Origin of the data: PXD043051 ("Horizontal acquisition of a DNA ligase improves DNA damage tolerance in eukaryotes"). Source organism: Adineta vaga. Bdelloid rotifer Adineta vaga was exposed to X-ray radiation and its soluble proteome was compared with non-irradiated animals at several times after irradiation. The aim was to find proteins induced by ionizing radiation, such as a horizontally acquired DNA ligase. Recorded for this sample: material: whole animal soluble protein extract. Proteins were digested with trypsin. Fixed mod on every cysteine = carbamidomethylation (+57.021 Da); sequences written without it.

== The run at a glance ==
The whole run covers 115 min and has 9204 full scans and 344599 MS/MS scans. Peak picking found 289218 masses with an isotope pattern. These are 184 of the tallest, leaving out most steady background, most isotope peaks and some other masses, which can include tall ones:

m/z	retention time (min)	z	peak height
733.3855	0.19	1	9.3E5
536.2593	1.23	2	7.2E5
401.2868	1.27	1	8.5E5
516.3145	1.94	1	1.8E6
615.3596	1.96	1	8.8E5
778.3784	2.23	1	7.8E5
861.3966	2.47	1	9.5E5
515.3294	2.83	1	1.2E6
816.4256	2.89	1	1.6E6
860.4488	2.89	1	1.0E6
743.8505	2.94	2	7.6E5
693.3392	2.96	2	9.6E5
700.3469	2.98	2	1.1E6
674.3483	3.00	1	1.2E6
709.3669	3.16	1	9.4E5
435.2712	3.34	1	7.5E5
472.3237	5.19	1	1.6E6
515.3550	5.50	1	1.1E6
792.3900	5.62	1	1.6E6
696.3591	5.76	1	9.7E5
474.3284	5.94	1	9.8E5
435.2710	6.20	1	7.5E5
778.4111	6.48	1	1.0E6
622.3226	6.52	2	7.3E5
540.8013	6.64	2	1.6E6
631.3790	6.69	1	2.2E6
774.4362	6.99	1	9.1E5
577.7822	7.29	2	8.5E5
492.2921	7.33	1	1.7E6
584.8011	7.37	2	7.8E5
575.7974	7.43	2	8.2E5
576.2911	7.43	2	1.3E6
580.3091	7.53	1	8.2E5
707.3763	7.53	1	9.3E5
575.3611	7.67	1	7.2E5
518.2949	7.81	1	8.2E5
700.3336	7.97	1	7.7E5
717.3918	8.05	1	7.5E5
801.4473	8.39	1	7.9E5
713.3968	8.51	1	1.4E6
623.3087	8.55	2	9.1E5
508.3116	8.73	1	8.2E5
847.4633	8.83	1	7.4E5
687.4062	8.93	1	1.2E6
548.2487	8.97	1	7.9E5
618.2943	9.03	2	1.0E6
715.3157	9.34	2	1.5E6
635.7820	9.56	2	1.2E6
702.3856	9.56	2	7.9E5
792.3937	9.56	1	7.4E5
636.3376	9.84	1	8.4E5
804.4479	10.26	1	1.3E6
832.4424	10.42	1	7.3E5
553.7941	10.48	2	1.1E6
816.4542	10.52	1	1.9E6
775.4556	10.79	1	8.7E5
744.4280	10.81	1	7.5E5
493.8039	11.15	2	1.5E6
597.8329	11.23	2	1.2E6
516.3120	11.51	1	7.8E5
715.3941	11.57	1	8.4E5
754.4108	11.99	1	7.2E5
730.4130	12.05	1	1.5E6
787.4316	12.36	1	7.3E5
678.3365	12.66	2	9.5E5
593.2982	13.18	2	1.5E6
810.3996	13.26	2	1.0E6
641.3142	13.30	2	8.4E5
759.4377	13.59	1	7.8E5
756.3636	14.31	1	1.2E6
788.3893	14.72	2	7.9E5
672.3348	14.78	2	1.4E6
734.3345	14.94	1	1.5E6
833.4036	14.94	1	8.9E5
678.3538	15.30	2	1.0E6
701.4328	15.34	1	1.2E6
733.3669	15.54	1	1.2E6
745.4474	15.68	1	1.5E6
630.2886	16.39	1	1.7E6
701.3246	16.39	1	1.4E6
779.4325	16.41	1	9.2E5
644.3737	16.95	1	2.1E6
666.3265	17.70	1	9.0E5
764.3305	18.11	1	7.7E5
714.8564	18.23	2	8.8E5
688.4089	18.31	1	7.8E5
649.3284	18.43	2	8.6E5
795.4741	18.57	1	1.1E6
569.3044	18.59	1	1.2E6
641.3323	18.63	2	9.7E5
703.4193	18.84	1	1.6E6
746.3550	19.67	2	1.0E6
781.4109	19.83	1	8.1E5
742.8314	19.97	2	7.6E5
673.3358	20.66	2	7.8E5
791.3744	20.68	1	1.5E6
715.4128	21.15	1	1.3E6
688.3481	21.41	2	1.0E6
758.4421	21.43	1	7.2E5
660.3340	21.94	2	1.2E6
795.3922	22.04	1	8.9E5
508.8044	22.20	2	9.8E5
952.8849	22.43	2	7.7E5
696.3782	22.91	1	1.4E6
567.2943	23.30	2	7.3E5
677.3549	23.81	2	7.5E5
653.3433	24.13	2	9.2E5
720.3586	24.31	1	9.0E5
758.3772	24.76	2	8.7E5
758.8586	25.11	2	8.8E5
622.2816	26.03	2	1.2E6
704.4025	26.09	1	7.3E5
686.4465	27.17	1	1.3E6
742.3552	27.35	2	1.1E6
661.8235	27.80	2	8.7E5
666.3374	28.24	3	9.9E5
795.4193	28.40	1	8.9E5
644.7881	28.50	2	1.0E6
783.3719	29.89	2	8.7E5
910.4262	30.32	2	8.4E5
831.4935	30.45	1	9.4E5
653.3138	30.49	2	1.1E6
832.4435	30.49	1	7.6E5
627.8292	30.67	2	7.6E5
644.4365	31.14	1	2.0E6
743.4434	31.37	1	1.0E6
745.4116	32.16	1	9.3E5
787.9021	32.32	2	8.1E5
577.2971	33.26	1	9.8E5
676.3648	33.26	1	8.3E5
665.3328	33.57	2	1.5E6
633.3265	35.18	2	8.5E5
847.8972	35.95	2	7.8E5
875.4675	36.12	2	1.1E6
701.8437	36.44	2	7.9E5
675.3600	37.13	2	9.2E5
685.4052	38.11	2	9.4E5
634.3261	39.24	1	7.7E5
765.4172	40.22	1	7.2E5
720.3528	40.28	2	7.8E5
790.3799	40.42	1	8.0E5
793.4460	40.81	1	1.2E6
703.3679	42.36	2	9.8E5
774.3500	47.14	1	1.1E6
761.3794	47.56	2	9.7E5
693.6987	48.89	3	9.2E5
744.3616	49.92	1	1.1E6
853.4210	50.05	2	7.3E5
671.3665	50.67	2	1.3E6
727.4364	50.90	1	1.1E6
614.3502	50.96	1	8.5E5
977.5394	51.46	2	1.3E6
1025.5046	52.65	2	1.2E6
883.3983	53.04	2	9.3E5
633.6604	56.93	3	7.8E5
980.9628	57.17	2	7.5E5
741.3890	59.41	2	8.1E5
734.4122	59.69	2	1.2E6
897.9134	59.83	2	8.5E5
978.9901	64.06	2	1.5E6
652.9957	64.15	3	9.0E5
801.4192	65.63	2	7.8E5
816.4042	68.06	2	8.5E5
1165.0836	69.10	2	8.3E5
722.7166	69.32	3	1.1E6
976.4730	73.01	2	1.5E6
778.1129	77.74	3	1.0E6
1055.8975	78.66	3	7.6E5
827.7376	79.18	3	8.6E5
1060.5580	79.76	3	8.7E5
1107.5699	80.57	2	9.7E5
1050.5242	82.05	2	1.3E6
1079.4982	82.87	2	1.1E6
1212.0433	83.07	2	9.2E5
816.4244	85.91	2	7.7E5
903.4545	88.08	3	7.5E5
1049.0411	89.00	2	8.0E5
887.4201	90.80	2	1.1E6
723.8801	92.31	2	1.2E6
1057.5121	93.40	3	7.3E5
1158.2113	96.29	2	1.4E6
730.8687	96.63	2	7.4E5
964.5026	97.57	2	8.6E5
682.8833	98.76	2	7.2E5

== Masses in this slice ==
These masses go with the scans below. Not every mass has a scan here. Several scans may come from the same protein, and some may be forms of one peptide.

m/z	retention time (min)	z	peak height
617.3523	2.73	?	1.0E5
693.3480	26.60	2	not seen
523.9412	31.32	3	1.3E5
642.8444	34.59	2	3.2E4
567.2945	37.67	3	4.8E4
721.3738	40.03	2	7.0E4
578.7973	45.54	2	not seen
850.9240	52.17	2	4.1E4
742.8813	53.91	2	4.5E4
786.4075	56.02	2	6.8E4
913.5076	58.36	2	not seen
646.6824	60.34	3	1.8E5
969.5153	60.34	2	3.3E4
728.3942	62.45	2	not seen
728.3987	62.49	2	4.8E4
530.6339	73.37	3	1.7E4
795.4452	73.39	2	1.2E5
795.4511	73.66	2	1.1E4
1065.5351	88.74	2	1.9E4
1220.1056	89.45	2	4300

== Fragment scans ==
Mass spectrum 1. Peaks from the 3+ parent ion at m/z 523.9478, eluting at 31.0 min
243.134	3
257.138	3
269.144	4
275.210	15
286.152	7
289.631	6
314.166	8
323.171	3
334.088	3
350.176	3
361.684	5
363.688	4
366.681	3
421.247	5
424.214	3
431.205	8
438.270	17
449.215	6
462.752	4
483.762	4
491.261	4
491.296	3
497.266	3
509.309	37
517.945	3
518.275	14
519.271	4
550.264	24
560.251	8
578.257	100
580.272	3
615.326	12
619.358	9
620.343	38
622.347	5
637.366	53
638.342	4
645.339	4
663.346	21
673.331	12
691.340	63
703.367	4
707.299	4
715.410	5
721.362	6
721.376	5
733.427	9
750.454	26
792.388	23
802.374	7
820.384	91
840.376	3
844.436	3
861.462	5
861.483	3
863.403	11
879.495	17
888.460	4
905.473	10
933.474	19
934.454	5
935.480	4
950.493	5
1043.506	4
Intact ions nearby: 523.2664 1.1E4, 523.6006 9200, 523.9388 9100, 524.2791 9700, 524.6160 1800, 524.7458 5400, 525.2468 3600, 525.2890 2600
Fragment ions: y2+ (275.210); y3+ (438.270); y4+ (509.309); y5+ (637.366); y6+ (750.454); y7+ (879.495); b2+ (286.152); b3+ (449.215); b4+ (578.257); b4++ (289.631); b5+ (691.340); b6+ (820.384); b7+ (933.474); y3-NH3+ (421.247); y4-H2O+ (491.296); y5-NH3+ (620.343); y6-NH3+ (733.427); y7-H2O+ (861.483); b3-H2O+ (431.205); b4-H2O+ (560.251); b5-H2O+ (673.331); b6-H2O+ (802.374); b8-H2O+ (1043.506); b11-H2O++ (703.367); a4+ (550.264); a5+ (663.346); a6+ (792.388); a7+ (905.473); precursor-H2O+++ (517.945); precursor-NH3+++ (518.275); int EI (243.134); int QAYK (491.261)
What it could be:
1) ERYEIELQAYKK, probability 99%
Source protein: HMG box domain-containing protein (EDS130_LOCUS5862, A0A816BZ54, Adineta ricciae)

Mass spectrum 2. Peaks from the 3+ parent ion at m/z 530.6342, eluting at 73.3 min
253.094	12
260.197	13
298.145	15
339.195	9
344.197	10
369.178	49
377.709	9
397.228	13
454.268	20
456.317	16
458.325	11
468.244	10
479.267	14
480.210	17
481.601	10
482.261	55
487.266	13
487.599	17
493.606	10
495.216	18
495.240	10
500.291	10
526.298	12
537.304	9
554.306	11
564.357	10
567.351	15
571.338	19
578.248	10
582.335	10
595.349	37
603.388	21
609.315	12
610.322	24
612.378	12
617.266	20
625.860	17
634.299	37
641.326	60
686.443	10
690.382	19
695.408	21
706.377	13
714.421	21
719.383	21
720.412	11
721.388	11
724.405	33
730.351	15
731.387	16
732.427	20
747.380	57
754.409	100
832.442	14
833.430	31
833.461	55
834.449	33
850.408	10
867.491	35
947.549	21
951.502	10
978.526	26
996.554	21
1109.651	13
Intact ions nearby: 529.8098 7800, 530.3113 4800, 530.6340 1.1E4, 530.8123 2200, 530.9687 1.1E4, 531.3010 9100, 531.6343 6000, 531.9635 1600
Fragment ions: y4+ (526.298); y5+ (641.326); y6+ (754.409); y6++ (377.709); y7+ (867.491); y11++ (625.860); y12++ (690.382); b5+ (482.261); b6+ (595.349); y8-NH3+ (978.526); b7-NH3+ (706.377); a5+ (454.268); a6+ (567.351); int PEAA (369.178); int PEAALQ (610.322)
What it could be:
1) IPEAALQILDHVE(me)K, probability 80%
2) another sequence or form, probability 20%
Source protein: methylmalonyl-CoA mutase (EDS130_LOCUS31879, A0A815FGZ2, Adineta ricciae), if the peptide is right

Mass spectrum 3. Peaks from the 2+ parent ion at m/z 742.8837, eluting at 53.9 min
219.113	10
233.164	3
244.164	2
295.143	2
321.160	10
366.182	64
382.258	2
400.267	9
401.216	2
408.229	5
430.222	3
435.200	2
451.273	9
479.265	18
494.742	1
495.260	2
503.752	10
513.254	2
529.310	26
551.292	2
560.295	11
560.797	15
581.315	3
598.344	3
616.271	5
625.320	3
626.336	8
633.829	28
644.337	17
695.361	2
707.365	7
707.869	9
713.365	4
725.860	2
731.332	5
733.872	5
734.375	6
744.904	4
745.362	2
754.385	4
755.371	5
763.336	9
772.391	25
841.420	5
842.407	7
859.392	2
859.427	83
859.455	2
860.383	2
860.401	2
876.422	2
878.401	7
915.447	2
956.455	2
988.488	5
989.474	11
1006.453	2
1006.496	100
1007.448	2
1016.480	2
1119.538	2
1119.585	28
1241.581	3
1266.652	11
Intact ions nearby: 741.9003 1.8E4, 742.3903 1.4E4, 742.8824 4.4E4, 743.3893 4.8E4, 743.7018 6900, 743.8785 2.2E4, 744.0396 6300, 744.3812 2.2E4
Fragment ions: y2+ (244.164); y3+ (400.267); y4+ (529.310); y5+ (644.337); y6+ (772.391); y7+ (859.427); y7++ (430.222); y8+ (1006.496); y8++ (503.752); y9+ (1119.585); y9++ (560.295); y10+ (1266.652); y10++ (633.829); y11++ (707.365); b2+ (219.113); b3+ (366.182); b4+ (479.265); b5+ (626.336); b6+ (713.365); b7+ (841.420); b8+ (956.455); y3-H2O+ (382.258); y6-H2O+ (754.385); y6-NH3+ (755.371); y7-NH3+ (842.407); y8-H2O+ (988.488); y8-NH3+ (989.474); y8-H2O++ (494.742); y9-H2O++ (551.292); y10-NH3++ (625.320); b6-H2O+ (695.361); a4+ (451.273); a5+ (598.344); precursor-H2O++ (733.872); precursor-NH3++ (734.375); int FF (295.143); int FFI (408.229); int FIFS (495.260); y9++ 13C (560.797); y11++ 13C (707.869)
What it could be:
1) AFFIFSQDERPK, probability 99%
Source protein: HMG box domain-containing protein (EDS130_LOCUS5862, A0A816BZ54, Adineta ricciae)

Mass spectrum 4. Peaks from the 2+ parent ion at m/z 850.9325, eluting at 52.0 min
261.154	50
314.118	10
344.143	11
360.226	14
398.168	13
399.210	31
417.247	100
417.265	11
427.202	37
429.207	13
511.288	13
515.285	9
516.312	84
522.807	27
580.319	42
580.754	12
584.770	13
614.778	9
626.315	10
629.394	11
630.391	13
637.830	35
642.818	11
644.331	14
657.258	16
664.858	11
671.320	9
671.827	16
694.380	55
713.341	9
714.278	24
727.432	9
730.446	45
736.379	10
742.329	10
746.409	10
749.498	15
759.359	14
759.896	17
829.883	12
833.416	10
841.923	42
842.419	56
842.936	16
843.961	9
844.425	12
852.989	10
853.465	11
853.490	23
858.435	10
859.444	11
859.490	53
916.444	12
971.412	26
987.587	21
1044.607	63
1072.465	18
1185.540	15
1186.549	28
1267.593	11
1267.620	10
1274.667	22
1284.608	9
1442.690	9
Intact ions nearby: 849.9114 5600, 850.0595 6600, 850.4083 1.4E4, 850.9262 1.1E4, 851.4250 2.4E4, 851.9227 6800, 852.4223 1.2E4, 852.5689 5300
Fragment ions: y2+ (261.154); y3+ (360.226); y4+ (417.247); y5+ (516.312); y6+ (629.394); y7+ (730.446); y8+ (859.490); y9+ (987.587); y10+ (1044.607); y10++ (522.807); y11++ (580.319); y12+ (1274.667); y12++ (637.830); y13++ (694.380); y14++ (759.896); b3+ (314.118); b4+ (427.202); b6+ (657.258); b7+ (714.278); b9+ (971.412); b10+ (1072.465); b11+ (1185.540); b12+ (1284.608); b12++ (642.818); b13++ (671.320); b11-NH3++ (584.770); b12-NH3+ (1267.593); a4+ (399.210); precursor-H2O++ (841.923); precursor-NH3++ (842.419)
What it could be:
1) (pyro)-QAMIDDGKETIVGVNK, probability 99%
Source protein: methylmalonyl-CoA mutase (EDS130_LOCUS31879, A0A815FGZ2, Adineta ricciae)

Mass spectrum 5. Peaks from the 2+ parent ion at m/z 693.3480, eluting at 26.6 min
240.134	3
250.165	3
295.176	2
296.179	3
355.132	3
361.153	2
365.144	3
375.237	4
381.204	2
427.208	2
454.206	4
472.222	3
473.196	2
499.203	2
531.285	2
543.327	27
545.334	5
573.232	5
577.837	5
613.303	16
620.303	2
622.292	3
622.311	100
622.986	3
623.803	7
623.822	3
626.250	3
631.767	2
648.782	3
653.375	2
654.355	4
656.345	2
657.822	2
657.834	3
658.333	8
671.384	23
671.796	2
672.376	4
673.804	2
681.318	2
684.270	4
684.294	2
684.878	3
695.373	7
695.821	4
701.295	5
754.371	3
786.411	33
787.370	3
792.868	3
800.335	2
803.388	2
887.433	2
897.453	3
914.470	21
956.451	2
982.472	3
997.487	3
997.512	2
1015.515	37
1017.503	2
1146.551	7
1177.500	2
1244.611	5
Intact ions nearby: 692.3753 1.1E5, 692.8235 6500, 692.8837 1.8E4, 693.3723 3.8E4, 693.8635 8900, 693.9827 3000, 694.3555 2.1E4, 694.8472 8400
Fragment ions: no ion series assigned
What it could be: unassigned

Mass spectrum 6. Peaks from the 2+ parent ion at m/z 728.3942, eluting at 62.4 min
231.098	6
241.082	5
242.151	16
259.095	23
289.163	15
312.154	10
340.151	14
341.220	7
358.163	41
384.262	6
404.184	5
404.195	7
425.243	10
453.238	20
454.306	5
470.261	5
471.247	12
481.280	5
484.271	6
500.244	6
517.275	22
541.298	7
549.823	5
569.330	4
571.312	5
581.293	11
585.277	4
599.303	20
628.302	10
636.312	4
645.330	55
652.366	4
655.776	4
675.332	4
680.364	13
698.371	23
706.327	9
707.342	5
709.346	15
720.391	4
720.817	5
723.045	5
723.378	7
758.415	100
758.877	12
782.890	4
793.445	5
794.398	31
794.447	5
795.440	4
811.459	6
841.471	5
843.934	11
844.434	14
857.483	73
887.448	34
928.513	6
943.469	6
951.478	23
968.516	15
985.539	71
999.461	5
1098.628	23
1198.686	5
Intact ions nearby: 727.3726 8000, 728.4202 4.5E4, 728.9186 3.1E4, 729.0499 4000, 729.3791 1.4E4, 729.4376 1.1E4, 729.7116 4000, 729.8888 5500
Fragment ions: y2+ (289.163); y3+ (404.184); y4+ (517.275); y5+ (645.330); y6+ (758.415); y7+ (857.483); y8+ (985.539); y9+ (1098.628); y9++ (549.823); b2+ (259.095); b3+ (358.163); b4+ (471.247); b5+ (599.303); b6+ (698.371); b7+ (811.459); y4-NH3+ (500.244); y5-NH3+ (628.302); y8-NH3+ (968.516); y8-H2O++ (484.271); y9-NH3++ (541.298); b2-H2O+ (241.082); b3-H2O+ (340.151); b4-H2O+ (453.238); b5-H2O+ (581.293); b6-H2O+ (680.364); b7-H2O+ (793.445); a2+ (231.098); a5+ (571.312); int IQ (242.151); int VIQ (341.220); int IQVL (454.306); int D(me)VIQ (470.261)
What it could be:
1) ED(me)VIQVLQIDNR, probability 55%
2) E(me)DVIQVLQIDNR, probability 35%
Same sequence; the site is what is uncertain.
Source protein: methylmalonyl-CoA mutase (EDS130_LOCUS31879, A0A815FGZ2, Adineta ricciae)

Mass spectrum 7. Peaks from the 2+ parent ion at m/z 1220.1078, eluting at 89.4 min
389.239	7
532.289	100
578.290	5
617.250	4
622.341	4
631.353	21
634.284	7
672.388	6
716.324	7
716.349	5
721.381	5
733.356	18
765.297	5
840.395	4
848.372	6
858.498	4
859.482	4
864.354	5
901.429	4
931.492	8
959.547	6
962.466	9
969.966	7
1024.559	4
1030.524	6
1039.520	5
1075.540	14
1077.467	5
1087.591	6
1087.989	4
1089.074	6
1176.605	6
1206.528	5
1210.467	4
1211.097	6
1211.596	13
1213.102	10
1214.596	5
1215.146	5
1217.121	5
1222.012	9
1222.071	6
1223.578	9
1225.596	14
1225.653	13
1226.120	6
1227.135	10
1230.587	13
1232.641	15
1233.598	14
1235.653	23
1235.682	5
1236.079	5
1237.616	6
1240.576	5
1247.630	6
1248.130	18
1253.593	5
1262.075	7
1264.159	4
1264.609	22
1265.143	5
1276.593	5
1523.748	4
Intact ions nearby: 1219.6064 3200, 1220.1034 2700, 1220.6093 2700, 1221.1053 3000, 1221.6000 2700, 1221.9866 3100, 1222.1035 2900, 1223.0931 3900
Fragment ions: no ion series assigned
What it could be: unidentified

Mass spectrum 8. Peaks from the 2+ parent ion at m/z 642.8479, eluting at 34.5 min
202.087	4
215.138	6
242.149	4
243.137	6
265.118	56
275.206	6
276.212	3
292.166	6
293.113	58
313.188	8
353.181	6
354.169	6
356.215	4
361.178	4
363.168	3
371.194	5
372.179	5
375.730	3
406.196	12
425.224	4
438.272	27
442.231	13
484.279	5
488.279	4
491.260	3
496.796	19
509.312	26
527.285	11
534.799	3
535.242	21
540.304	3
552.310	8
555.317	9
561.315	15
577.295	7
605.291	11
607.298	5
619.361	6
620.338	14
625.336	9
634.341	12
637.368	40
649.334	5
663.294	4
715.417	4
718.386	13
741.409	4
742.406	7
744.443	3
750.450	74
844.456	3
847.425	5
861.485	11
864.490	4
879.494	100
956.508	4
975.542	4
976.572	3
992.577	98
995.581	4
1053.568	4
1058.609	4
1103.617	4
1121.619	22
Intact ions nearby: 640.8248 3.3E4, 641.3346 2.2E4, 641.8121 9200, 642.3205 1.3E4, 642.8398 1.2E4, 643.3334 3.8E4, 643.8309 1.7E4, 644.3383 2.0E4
Against scan 1, the neutral mass is about 285.14 Da lighter. Recurring here: that scan's y2+, y3+, y4+, y5+, y6+ and y7+. Moved by the same mass: scan 1's b4+ to 293.113 (b2+ here), b5+ to 406.196 (b3+ here), b6+ to 535.242 (b4+ here).
Fragment ions: y2+ (275.206); y3+ (438.272); y4+ (509.312); y5+ (637.368); y6+ (750.450); y6++ (375.730); y7+ (879.494); y8+ (992.577); y8++ (496.796); y9+ (1121.619); y9++ (561.315); b2+ (293.113); b3+ (406.196); b4+ (535.242); b7+ (847.425); y5-NH3+ (620.338); y7-H2O+ (861.485); y8-NH3+ (975.542); y8-NH3++ (488.279); y9-H2O+ (1103.617); y9-H2O++ (552.310); a2+ (265.118); precursor-NH3++ (634.341); int EI-CO (215.138); int LQ (242.149); int EI (243.137); int YK (292.166); int LQA (313.188); int ELQ-H2O (353.181); int EIE-H2O (354.169); int QAY (363.168); int ELQ (371.194); int EIE (372.179); int ELQA (442.231); int IELQ (484.279); int QAYK (491.260)
What it could be:
1) YEIELQAYKK, probability 99%
Source protein: HMG box domain-containing protein (EDS130_LOCUS5862, A0A816BZ54, Adineta ricciae)

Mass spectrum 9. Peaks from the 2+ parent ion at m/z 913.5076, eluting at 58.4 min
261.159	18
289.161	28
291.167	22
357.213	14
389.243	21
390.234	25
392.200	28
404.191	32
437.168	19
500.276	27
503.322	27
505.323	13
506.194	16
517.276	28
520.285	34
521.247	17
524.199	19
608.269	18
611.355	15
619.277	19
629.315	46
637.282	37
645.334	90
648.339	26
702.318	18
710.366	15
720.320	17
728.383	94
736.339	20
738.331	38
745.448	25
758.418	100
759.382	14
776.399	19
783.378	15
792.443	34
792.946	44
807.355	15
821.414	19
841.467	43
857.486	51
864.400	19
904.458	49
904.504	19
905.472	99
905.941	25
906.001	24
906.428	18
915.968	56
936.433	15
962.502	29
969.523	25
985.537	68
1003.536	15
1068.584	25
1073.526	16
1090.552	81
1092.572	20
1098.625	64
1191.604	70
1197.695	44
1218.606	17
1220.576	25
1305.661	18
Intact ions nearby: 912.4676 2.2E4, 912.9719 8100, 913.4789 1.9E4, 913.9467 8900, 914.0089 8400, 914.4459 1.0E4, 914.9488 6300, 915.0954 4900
Fragment ions: no ion series assigned
What it could be: not identified

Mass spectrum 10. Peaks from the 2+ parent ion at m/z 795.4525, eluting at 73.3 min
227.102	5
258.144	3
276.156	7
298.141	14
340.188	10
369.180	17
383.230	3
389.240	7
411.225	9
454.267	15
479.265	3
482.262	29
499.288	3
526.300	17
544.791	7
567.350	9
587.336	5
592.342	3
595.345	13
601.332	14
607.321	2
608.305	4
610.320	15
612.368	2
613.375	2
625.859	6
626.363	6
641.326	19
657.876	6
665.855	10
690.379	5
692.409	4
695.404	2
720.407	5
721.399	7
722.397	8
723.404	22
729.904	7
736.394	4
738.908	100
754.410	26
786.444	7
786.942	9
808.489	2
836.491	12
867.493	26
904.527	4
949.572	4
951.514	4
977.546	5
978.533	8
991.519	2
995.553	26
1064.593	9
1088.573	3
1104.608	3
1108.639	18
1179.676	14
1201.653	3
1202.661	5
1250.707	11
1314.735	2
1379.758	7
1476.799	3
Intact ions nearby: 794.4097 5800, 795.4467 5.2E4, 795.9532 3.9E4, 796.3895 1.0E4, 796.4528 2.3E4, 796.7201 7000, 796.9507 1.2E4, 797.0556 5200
Fragment ions: no ion series assigned
What it could be: not identified

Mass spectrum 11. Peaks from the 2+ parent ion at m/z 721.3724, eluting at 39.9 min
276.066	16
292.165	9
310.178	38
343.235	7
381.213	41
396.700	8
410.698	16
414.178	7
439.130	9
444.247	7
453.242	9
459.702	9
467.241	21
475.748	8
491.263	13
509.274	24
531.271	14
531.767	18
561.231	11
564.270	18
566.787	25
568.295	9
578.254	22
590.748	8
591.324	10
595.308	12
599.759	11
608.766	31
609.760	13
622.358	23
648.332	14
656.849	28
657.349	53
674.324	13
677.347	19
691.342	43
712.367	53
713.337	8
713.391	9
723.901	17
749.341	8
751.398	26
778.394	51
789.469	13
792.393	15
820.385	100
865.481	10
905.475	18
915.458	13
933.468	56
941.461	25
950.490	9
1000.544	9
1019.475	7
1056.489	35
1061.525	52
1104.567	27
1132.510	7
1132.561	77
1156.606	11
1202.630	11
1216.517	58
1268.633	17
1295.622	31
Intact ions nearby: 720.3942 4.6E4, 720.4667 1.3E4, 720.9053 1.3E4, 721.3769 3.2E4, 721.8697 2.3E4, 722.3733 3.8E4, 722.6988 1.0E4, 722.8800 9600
Against scan 1, this peptide measures about 128.09 Da lighter. Recurring here: that scan's b4+, b5+, b6+ and b7+. Moved by the same mass: that scan's y3+ to 310.178 (y2+ here), y4+ to 381.213 (y3+ here), y5+ to 509.274 (y4+ here), y6+ to 622.358 (y5+ here), y7+ to 751.398 (y6+ here).
Fragment ions: y2+ (310.178); y3+ (381.213); y4+ (509.274); y5+ (622.358); y6+ (751.398); y9+ (1156.606); y10++ (656.849); b4+ (578.254); b5+ (691.342); b6+ (820.385); b6++ (410.698); b7+ (933.468); b7++ (467.241); b8+ (1061.525); b8++ (531.271); b9+ (1132.561); b9++ (566.787); b10+ (1295.622); y2-H2O+ (292.165); y4-H2O+ (491.263); y10-NH3++ (648.332); b4-NH3+ (561.231); b5-NH3+ (674.324); b7-H2O+ (915.458); a6+ (792.393); a7+ (905.475); a9+ (1104.567); precursor-H2O++ (712.367)
What it could be:
1) ERYEIELQAYK, probability 99%
Source protein: HMG box domain-containing protein (EDS130_LOCUS5862, A0A816BZ54, Adineta ricciae)

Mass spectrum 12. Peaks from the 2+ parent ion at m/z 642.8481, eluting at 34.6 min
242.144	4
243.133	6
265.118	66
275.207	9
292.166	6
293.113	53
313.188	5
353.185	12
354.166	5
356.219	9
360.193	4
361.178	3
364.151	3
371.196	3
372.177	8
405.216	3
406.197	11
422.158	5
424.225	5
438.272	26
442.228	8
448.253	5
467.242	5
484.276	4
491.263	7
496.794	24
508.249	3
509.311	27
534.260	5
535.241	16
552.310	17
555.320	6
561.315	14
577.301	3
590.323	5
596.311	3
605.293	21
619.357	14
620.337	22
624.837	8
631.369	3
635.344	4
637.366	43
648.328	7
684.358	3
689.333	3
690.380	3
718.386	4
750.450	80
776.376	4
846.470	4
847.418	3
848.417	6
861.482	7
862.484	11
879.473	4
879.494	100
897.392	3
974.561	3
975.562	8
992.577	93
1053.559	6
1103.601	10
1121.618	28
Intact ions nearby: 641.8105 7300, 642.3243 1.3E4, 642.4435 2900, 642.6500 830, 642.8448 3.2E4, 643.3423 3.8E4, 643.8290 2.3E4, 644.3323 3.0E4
Same precursor as scan 8 and at about the same time. The peaks in common include scan 8's y4+, y5+, y6+, y7+, y8+, y8++, y9+ and y9++.
Fragment ions: y2+ (275.207); y3+ (438.272); y4+ (509.311); y5+ (637.366); y6+ (750.450); y7+ (879.494); y8+ (992.577); y8++ (496.794); y9+ (1121.618); y9++ (561.315); b2+ (293.113); b3+ (406.197); b4+ (535.241); b5+ (648.328); b6+ (776.376); b7+ (847.418); y5-NH3+ (620.337); y7-H2O+ (861.482); y8-H2O+ (974.561); y8-NH3+ (975.562); y9-H2O+ (1103.601); y9-H2O++ (552.310); a2+ (265.118); int EI (243.133); int YK (292.166); int LQA (313.188); int ELQ-H2O (353.185); int EIE-H2O (354.166); int IEL (356.219); int ELQ (371.196); int EIE (372.177); int ELQA (442.228); int IELQ (484.276); int QAYK (491.263)
What it could be:
1) YEIELQAYKK, probability 99%
Source protein: HMG box domain-containing protein (EDS130_LOCUS5862, A0A816BZ54, Adineta ricciae)

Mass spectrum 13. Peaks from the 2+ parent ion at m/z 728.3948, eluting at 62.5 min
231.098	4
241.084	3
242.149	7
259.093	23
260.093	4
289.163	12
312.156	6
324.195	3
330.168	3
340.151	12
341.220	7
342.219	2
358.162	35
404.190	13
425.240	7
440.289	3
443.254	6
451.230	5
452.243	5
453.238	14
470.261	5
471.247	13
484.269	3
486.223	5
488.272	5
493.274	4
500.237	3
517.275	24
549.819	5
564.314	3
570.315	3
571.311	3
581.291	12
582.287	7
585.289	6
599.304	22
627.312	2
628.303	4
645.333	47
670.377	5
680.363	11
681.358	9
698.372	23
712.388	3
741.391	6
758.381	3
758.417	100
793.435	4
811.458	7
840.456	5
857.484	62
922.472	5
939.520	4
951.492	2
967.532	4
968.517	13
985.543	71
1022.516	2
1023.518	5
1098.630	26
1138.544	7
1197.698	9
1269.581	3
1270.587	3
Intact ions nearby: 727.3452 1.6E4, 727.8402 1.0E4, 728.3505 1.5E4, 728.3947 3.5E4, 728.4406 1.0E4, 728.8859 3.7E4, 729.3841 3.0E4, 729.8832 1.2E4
Fragment ions: y2+ (289.163); y3+ (404.190); y4+ (517.275); y5+ (645.333); y6+ (758.417); y7+ (857.484); y8+ (985.543); y8++ (493.274); y9+ (1098.630); y9++ (549.819); y10+ (1197.698); b2+ (259.093); b3+ (358.162); b4+ (471.247); b5+ (599.304); b6+ (698.372); b7+ (811.458); b8+ (939.520); y5-NH3+ (628.303); y6-NH3+ (741.391); y7-NH3+ (840.456); y8-H2O+ (967.532); y8-NH3+ (968.517); y8-H2O++ (484.269); b2-H2O+ (241.084); b3-H2O+ (340.151); b4-H2O+ (453.238); b5-H2O+ (581.291); b6-H2O+ (680.363); a2+ (231.098); a3+ (330.168); a4+ (443.254); a5+ (571.311); a6+ (670.377); int IQ (242.149); int VIQ (341.220); int VIQV (440.289); int D(me)VIQ (470.261)
What it could be:
1) ED(me)VIQVLQIDNR, probability 55%
2) E(me)DVIQVLQIDNR, probability 35%
Same sequence; the site is what is uncertain.
Source protein: methylmalonyl-CoA mutase (EDS130_LOCUS31879, A0A815FGZ2, Adineta ricciae)

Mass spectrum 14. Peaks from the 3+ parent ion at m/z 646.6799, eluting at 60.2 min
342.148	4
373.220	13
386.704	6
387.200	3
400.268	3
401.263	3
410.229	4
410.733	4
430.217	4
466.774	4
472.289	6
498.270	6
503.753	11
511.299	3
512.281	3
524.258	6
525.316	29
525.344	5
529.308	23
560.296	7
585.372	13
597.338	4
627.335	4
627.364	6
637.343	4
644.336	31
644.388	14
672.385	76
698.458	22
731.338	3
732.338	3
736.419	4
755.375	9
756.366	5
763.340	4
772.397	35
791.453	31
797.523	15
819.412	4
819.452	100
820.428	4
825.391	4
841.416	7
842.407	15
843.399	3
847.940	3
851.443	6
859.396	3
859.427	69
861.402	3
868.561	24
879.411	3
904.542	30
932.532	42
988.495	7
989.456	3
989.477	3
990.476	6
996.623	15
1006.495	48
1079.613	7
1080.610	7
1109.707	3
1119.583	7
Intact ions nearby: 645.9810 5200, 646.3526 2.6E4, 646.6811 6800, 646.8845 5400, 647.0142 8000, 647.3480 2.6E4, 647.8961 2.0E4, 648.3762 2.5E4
Against scan 3, the neutral mass is about 453.27 Da heavier. Recurring here: scan 3's y5+, y6+, y7+, y7++, y8+, y8++, y9+ and y9++. Moved by the same mass: scan 3's b2+ to 672.385 (b6+ here), b3+ to 819.452 (b7+ here), b4+ to 932.532 (b8+ here), b5+ to 1079.613 (b9+ here).
Fragment ions: y3+ (400.268); y4+ (529.308); y5+ (644.336); y6+ (772.397); y6++ (386.704); y7+ (859.427); y7++ (430.217); y8+ (1006.495); y8++ (503.753); y9+ (1119.583); y9++ (560.296); b5+ (525.316); b6+ (672.385); b7+ (819.452); b7++ (410.229); b8+ (932.532); b8++ (466.774); b9+ (1079.613); b14++ (847.940); y4-H2O+ (511.299); y4-NH3+ (512.281); y6-NH3+ (755.375); y7-H2O+ (841.416); y7-NH3+ (842.407); y8-H2O+ (988.495); y8-NH3+ (989.477); a6+ (644.388); a7+ (791.453); a8+ (904.542); b9+ 13C (1080.610)
What it could be:
1) RPLSAFFIFSQDERPK, probability 99%
Source protein: HMG box domain-containing protein (EDS130_LOCUS5862, A0A816BZ54, Adineta ricciae)

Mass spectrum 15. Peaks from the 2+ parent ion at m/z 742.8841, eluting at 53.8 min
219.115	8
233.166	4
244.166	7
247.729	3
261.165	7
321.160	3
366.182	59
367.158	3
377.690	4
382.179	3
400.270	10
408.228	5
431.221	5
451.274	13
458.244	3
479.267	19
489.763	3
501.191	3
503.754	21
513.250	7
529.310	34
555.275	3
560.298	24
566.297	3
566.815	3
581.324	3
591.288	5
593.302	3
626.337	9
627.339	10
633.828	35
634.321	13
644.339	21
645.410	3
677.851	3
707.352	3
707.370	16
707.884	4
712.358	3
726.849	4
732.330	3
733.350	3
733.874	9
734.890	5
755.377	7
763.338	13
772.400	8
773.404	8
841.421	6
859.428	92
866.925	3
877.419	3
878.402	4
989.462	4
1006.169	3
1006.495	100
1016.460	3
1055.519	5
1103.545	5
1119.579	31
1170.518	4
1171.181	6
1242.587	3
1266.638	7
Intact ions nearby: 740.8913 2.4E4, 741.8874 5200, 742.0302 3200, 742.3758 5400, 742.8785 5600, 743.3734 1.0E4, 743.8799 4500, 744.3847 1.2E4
The same precursor as scan 3 and at about the same time. The peaks in common include that scan's y7+, y8+, y8++, y9+, y9++, y10+, y10++ and y11++.
Fragment ions: y2+ (244.166); y3+ (400.270); y4+ (529.310); y5+ (644.339); y6+ (772.400); y7+ (859.428); y8+ (1006.495); y8++ (503.754); y9+ (1119.579); y9++ (560.298); y10+ (1266.638); y10++ (633.828); y11++ (707.370); b2+ (219.115); b3+ (366.182); b4+ (479.267); b5+ (626.337); b7+ (841.421); y6-NH3+ (755.377); y6-H2O++ (377.690); y8-NH3+ (989.462); a4+ (451.274); precursor-H2O++ (733.874); int FFI (408.228)
What it could be:
1) AFFIFSQDERPK, probability 99%
Source protein: HMG box domain-containing protein (EDS130_LOCUS5862, A0A816BZ54, Adineta ricciae)

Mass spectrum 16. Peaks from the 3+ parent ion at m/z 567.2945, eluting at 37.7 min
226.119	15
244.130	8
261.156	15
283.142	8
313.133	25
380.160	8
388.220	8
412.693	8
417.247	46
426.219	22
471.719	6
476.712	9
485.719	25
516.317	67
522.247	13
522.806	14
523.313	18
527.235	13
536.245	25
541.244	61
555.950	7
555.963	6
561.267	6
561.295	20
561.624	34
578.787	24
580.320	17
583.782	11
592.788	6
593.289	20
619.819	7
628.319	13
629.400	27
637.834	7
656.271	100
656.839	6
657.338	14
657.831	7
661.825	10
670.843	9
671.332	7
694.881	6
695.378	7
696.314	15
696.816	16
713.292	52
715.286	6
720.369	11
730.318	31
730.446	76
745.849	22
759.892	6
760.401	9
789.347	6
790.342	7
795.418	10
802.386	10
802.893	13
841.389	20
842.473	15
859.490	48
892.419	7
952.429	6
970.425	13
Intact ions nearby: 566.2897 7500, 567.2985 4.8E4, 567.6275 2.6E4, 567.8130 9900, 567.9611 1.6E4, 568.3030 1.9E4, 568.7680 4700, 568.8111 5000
Fragment ions: no ion series assigned
What it could be: not identified

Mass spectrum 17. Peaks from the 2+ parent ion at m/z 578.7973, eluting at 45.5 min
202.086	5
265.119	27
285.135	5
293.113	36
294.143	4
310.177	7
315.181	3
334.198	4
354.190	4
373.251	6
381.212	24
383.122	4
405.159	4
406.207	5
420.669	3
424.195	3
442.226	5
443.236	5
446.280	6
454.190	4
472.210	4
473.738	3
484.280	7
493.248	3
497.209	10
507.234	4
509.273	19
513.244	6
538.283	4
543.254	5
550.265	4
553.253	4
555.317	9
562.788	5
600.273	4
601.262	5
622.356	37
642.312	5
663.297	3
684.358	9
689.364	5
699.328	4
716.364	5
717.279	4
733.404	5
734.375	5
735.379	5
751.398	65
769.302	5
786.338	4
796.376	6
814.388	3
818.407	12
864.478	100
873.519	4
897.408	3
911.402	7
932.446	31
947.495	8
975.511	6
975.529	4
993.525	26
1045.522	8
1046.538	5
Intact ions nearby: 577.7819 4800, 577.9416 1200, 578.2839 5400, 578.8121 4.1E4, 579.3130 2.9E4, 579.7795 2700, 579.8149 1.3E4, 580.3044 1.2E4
Relative to scan 8, the neutral mass is about 128.10 Da lighter. The peaks in common include scan 8's b2+. Moved by the same mass: that scan's y3+ to 310.177 (y2+ here), y4+ to 381.212 (y3+ here), y5+ to 509.273 (y4+ here), y6+ to 622.356 (y5+ here), y7+ to 751.398 (y6+ here).
Fragment ions: y2+ (310.177); y3+ (381.212); y4+ (509.273); y5+ (622.356); y6+ (751.398); y7+ (864.478); y8+ (993.525); b2+ (293.113); y6-NH3+ (734.375); y8-H2O+ (975.511); a2+ (265.119); int ELQA (442.226); int IELQ (484.280)
What it could be:
1) YEIELQAYK, probability 99%
Source protein: HMG box domain-containing protein (EDS130_LOCUS5862, A0A816BZ54, Adineta ricciae)

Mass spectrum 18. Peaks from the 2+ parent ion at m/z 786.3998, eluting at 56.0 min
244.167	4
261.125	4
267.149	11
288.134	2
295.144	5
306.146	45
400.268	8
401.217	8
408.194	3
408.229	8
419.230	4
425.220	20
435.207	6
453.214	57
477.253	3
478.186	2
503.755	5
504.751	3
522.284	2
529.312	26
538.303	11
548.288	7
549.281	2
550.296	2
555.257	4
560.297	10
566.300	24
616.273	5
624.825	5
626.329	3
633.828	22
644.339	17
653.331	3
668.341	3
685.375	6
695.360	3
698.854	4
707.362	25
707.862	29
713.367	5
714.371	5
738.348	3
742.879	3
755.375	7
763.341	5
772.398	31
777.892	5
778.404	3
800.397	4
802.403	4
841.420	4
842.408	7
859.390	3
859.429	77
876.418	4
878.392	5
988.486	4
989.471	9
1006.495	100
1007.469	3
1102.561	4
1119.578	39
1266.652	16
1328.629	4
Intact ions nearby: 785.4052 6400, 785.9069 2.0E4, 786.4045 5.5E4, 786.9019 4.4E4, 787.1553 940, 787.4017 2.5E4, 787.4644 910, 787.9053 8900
Compared with scan 15, the neutral mass is about 87.03 Da heavier. The peaks in common include scan 15's y7+, y8+, y8++, y9+, y9++, y10+, y10++ and y11++. Moved by the same mass: that scan's b2+ to 306.146 (b3+ here), b3+ to 453.214 (b4+ here), b4+ to 566.300 (b5+ here), b5+ to 713.367 (b6+ here).
Fragment ions: y2+ (244.167); y3+ (400.268); y4+ (529.312); y5+ (644.339); y6+ (772.398); y7+ (859.429); y8+ (1006.495); y8++ (503.755); y9+ (1119.578); y9++ (560.297); y10+ (1266.652); y10++ (633.828); y11++ (707.362); y12++ (742.879); b3+ (306.146); b4+ (453.214); b5+ (566.300); b6+ (713.367); b7+ (800.397); b11+ (1328.629); y5-H2O+ (626.329); y6-NH3+ (755.375); y7-H2O+ (841.420); y7-NH3+ (842.408); y8-H2O+ (988.486); y8-NH3+ (989.471); y9-NH3+ (1102.561); y10-H2O++ (624.825); y11-NH3++ (698.854); b3-H2O+ (288.134); b4-H2O+ (435.207); b5-H2O+ (548.288); b6-H2O+ (695.360); a4+ (425.220); a5+ (538.303); a6+ (685.375); precursor-NH3++ (777.892); int FF-CO (267.149); int FF (295.144); int FFI (408.229); y11++ 13C (707.862)
What it could be:
1) SAFFIFSQDERPK, probability 99%
Source protein: HMG box domain-containing protein (EDS130_LOCUS5862, A0A816BZ54, Adineta ricciae)

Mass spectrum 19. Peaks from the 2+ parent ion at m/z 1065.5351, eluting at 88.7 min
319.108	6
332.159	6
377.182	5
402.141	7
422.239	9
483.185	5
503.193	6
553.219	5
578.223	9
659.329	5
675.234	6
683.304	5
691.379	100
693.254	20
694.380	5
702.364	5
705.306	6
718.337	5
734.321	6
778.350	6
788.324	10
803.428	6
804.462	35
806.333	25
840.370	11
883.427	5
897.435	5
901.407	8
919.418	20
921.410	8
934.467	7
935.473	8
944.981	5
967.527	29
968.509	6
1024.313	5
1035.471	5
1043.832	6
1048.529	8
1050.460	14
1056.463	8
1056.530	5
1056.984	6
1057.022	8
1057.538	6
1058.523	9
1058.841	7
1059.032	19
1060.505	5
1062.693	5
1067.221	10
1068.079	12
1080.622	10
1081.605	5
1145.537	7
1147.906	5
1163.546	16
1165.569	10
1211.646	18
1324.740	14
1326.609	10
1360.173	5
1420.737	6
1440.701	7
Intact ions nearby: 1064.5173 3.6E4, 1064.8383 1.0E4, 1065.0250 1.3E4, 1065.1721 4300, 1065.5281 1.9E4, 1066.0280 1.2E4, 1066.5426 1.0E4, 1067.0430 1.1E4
Fragment ions: no ion series assigned
What it could be: no confident match

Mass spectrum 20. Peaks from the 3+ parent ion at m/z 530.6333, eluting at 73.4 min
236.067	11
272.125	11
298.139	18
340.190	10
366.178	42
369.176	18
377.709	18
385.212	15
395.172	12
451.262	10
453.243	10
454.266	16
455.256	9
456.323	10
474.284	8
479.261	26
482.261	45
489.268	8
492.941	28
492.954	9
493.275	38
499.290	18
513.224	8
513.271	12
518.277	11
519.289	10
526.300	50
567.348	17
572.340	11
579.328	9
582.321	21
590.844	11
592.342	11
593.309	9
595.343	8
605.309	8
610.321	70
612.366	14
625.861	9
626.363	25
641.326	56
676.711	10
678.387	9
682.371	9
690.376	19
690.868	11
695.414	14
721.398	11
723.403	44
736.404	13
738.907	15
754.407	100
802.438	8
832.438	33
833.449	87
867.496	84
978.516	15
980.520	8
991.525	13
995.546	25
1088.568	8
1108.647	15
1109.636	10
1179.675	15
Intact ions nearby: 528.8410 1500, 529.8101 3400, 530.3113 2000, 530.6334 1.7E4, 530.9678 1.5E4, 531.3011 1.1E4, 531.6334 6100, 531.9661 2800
Fragment ions: y4+ (526.300); y5+ (641.326); y6+ (754.407); y6++ (377.709); y7+ (867.496); y8+ (995.546); y9+ (1108.647); y10+ (1179.675); y11++ (625.861); y12++ (690.376); y13++ (738.907); y13+++ (492.941); b3+ (340.190); b5+ (482.261); b6+ (595.343); b7+ (723.403); y6-H2O+ (736.404); y8-NH3+ (978.516); y8-H2O++ (489.268); a5+ (454.266); a6+ (567.348); a7+ (695.414); int EAA (272.125); int PEA (298.139); int LDH (366.178); int PEAA (369.176); int ILDH (479.261); int PEAALQ (610.321); y13+++ 13C (493.275)
What it could be:
1) IPEAALQILDHVE(me)K, probability 80%
2) another sequence or form, probability 20%
Source protein: methylmalonyl-CoA mutase (EDS130_LOCUS31879, A0A815FGZ2, Adineta ricciae), if the peptide is right

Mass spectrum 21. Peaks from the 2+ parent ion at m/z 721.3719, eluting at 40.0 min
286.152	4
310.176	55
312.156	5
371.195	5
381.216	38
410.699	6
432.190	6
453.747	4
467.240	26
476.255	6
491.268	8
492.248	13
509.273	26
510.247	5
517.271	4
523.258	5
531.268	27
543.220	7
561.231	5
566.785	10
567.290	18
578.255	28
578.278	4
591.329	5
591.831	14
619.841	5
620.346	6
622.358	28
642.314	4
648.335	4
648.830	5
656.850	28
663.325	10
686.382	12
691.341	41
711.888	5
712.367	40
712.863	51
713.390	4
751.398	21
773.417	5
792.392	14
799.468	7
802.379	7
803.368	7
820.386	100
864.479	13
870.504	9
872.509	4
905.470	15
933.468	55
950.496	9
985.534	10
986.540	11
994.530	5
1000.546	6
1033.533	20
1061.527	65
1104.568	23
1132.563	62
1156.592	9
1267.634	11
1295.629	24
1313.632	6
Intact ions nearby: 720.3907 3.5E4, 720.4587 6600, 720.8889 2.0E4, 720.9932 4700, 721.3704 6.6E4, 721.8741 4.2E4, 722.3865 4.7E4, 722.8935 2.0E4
The same precursor as scan 11 and at about the same time. Shared peaks include scan 11's b10+, y2+, y3+, y4+, y5+, y6+, y9+ and y10++.
Fragment ions: y2+ (310.176); y3+ (381.216); y4+ (509.273); y5+ (622.358); y6+ (751.398); y7+ (864.479); y9+ (1156.592); y10++ (656.850); b2+ (286.152); b4+ (578.255); b5+ (691.341); b6+ (820.386); b6++ (410.699); b7+ (933.468); b7++ (467.240); b8+ (1061.527); b8++ (531.268); b9+ (1132.563); b9++ (566.785); b10+ (1295.629); y4-NH3+ (492.248); y10-NH3++ (648.335); b3-NH3+ (432.190); b4-NH3+ (561.231); b6-H2O+ (802.379); a6+ (792.392); a7+ (905.470); a8+ (1033.533); a9+ (1104.568); a10+ (1267.634); precursor-H2O++ (712.367); precursor-NH3++ (712.863); int ELQ (371.195); int LQAY (476.255); y10-NH3++ 13C (648.830)
What it could be:
1) ERYEIELQAYK, probability 99%
Source protein: HMG box domain-containing protein (EDS130_LOCUS5862, A0A816BZ54, Adineta ricciae)

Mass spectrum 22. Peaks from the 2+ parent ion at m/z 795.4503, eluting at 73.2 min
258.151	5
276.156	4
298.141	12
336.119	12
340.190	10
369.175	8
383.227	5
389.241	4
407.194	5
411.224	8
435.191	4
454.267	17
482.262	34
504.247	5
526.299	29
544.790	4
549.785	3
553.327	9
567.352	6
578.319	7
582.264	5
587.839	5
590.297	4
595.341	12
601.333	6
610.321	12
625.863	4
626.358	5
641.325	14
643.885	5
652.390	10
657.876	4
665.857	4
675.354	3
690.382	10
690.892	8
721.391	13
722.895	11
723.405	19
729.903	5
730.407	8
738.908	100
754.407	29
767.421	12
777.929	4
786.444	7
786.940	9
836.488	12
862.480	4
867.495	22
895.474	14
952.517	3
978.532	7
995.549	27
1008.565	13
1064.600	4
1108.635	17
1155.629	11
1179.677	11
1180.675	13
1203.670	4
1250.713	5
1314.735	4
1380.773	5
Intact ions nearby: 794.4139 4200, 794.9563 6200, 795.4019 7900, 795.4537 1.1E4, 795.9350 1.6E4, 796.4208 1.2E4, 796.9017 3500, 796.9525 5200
Fragment ions: no ion series assigned
What it could be: no peptide assigned

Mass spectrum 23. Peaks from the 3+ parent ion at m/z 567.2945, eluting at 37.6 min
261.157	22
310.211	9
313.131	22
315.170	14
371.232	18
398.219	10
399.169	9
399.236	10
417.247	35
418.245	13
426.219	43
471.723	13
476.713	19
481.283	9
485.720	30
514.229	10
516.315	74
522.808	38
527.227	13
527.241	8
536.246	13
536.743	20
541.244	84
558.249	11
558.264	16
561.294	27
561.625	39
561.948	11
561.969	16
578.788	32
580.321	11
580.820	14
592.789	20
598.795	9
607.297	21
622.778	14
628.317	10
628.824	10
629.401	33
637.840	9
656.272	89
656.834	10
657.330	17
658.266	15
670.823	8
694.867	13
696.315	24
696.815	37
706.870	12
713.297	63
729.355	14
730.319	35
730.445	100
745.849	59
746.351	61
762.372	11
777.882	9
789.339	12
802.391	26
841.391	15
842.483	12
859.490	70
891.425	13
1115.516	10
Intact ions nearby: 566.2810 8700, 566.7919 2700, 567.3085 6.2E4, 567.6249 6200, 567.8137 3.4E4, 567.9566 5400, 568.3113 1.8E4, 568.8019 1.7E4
Relative to scan 4, this peptide measures about 0.99 Da lighter. The peaks in common include scan 4's y2+, y4+, y5+, y6+, y7+, y8+, y10++ and y11++. Shifted by that mass, divided by the ion's charge: scan 4's b6+ to 656.272, b7+ to 713.297, b13++ to 670.823.
Fragment ions: y2+ (261.157); y4+ (417.247); y5+ (516.315); y6+ (629.401); y7+ (730.445); y8+ (859.490); y10++ (522.808); y11++ (580.321); y12++ (628.824); b5+ (541.244); b6+ (656.272); b7+ (713.297); b8+ (841.391); b9++ (485.720); b10++ (536.246); b11++ (592.789); b13++ (670.823); y4-H2O+ (399.236); b3-H2O+ (313.131); b4-H2O+ (426.219); b9-H2O++ (476.713); b10-H2O++ (527.241); precursor-H2O+++ (561.294); precursor-NH3+++ (561.625); int GKE (315.170); int TIVG (371.232); y11++ 13C (580.820)
What it could be:
1) QAMID(-h2o)DGKETIVGVNK, probability 75%
2) QAMIDD(-h2o)GKETIVGVNK, probability 10%
3) another sequence or form, probability 15%
Same sequence; the site is what is uncertain.
Source protein: methylmalonyl-CoA mutase (EDS130_LOCUS31879, A0A815FGZ2, Adineta ricciae)

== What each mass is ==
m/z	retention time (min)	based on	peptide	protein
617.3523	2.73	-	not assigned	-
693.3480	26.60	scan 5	not assigned	-
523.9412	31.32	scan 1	ERYEIELQAYKK	HMG box domain-containing protein (A0A816BZ54)
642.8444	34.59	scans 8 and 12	YEIELQAYKK	HMG box domain-containing protein (A0A816BZ54)
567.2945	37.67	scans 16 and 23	QAMID(-h2o)DGKETIVGVNK (site uncertain)	methylmalonyl-CoA mutase (A0A815FGZ2)
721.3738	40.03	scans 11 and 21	ERYEIELQAYK	HMG box domain-containing protein (A0A816BZ54)
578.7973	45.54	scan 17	YEIELQAYK	HMG box domain-containing protein (A0A816BZ54)
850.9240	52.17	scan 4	(pyro)-QAMIDDGKETIVGVNK	methylmalonyl-CoA mutase (A0A815FGZ2)
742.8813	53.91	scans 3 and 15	AFFIFSQDERPK	HMG box domain-containing protein (A0A816BZ54)
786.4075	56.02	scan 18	SAFFIFSQDERPK	HMG box domain-containing protein (A0A816BZ54)
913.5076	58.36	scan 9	not assigned	-
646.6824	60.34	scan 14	RPLSAFFIFSQDERPK	HMG box domain-containing protein (A0A816BZ54)
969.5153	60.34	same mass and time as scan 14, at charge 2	RPLSAFFIFSQDERPK	HMG box domain-containing protein (A0A816BZ54)
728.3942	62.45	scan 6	ED(me)VIQVLQIDNR (site uncertain)	methylmalonyl-CoA mutase (A0A815FGZ2)
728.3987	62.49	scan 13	ED(me)VIQVLQIDNR (site uncertain)	methylmalonyl-CoA mutase (A0A815FGZ2)
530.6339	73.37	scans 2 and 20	IPEAALQILDHVE(me)K (uncertain)	methylmalonyl-CoA mutase (A0A815FGZ2), if the peptide is right
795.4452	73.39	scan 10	not assigned	-
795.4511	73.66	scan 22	not assigned	-
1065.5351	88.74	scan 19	not assigned	-
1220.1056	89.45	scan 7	not assigned	-

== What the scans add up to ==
- Scans 1, 3, 8, 11, 12, 14, 15, 17, 18 and 21: 7 peptides of HMG box domain-containing protein (EDS130_LOCUS5862, A0A816BZ54, Adineta ricciae). These scans cover residues 15-30 and 71-82 of its 84 residues.
- Scans 4, 6, 13 and 23: 2 peptides of methylmalonyl-CoA mutase (EDS130_LOCUS31879, A0A815FGZ2, Adineta ricciae). These scans cover residues 465-480 and 486-497 of its 744 residues. Scans 2 and 20 may belong here too.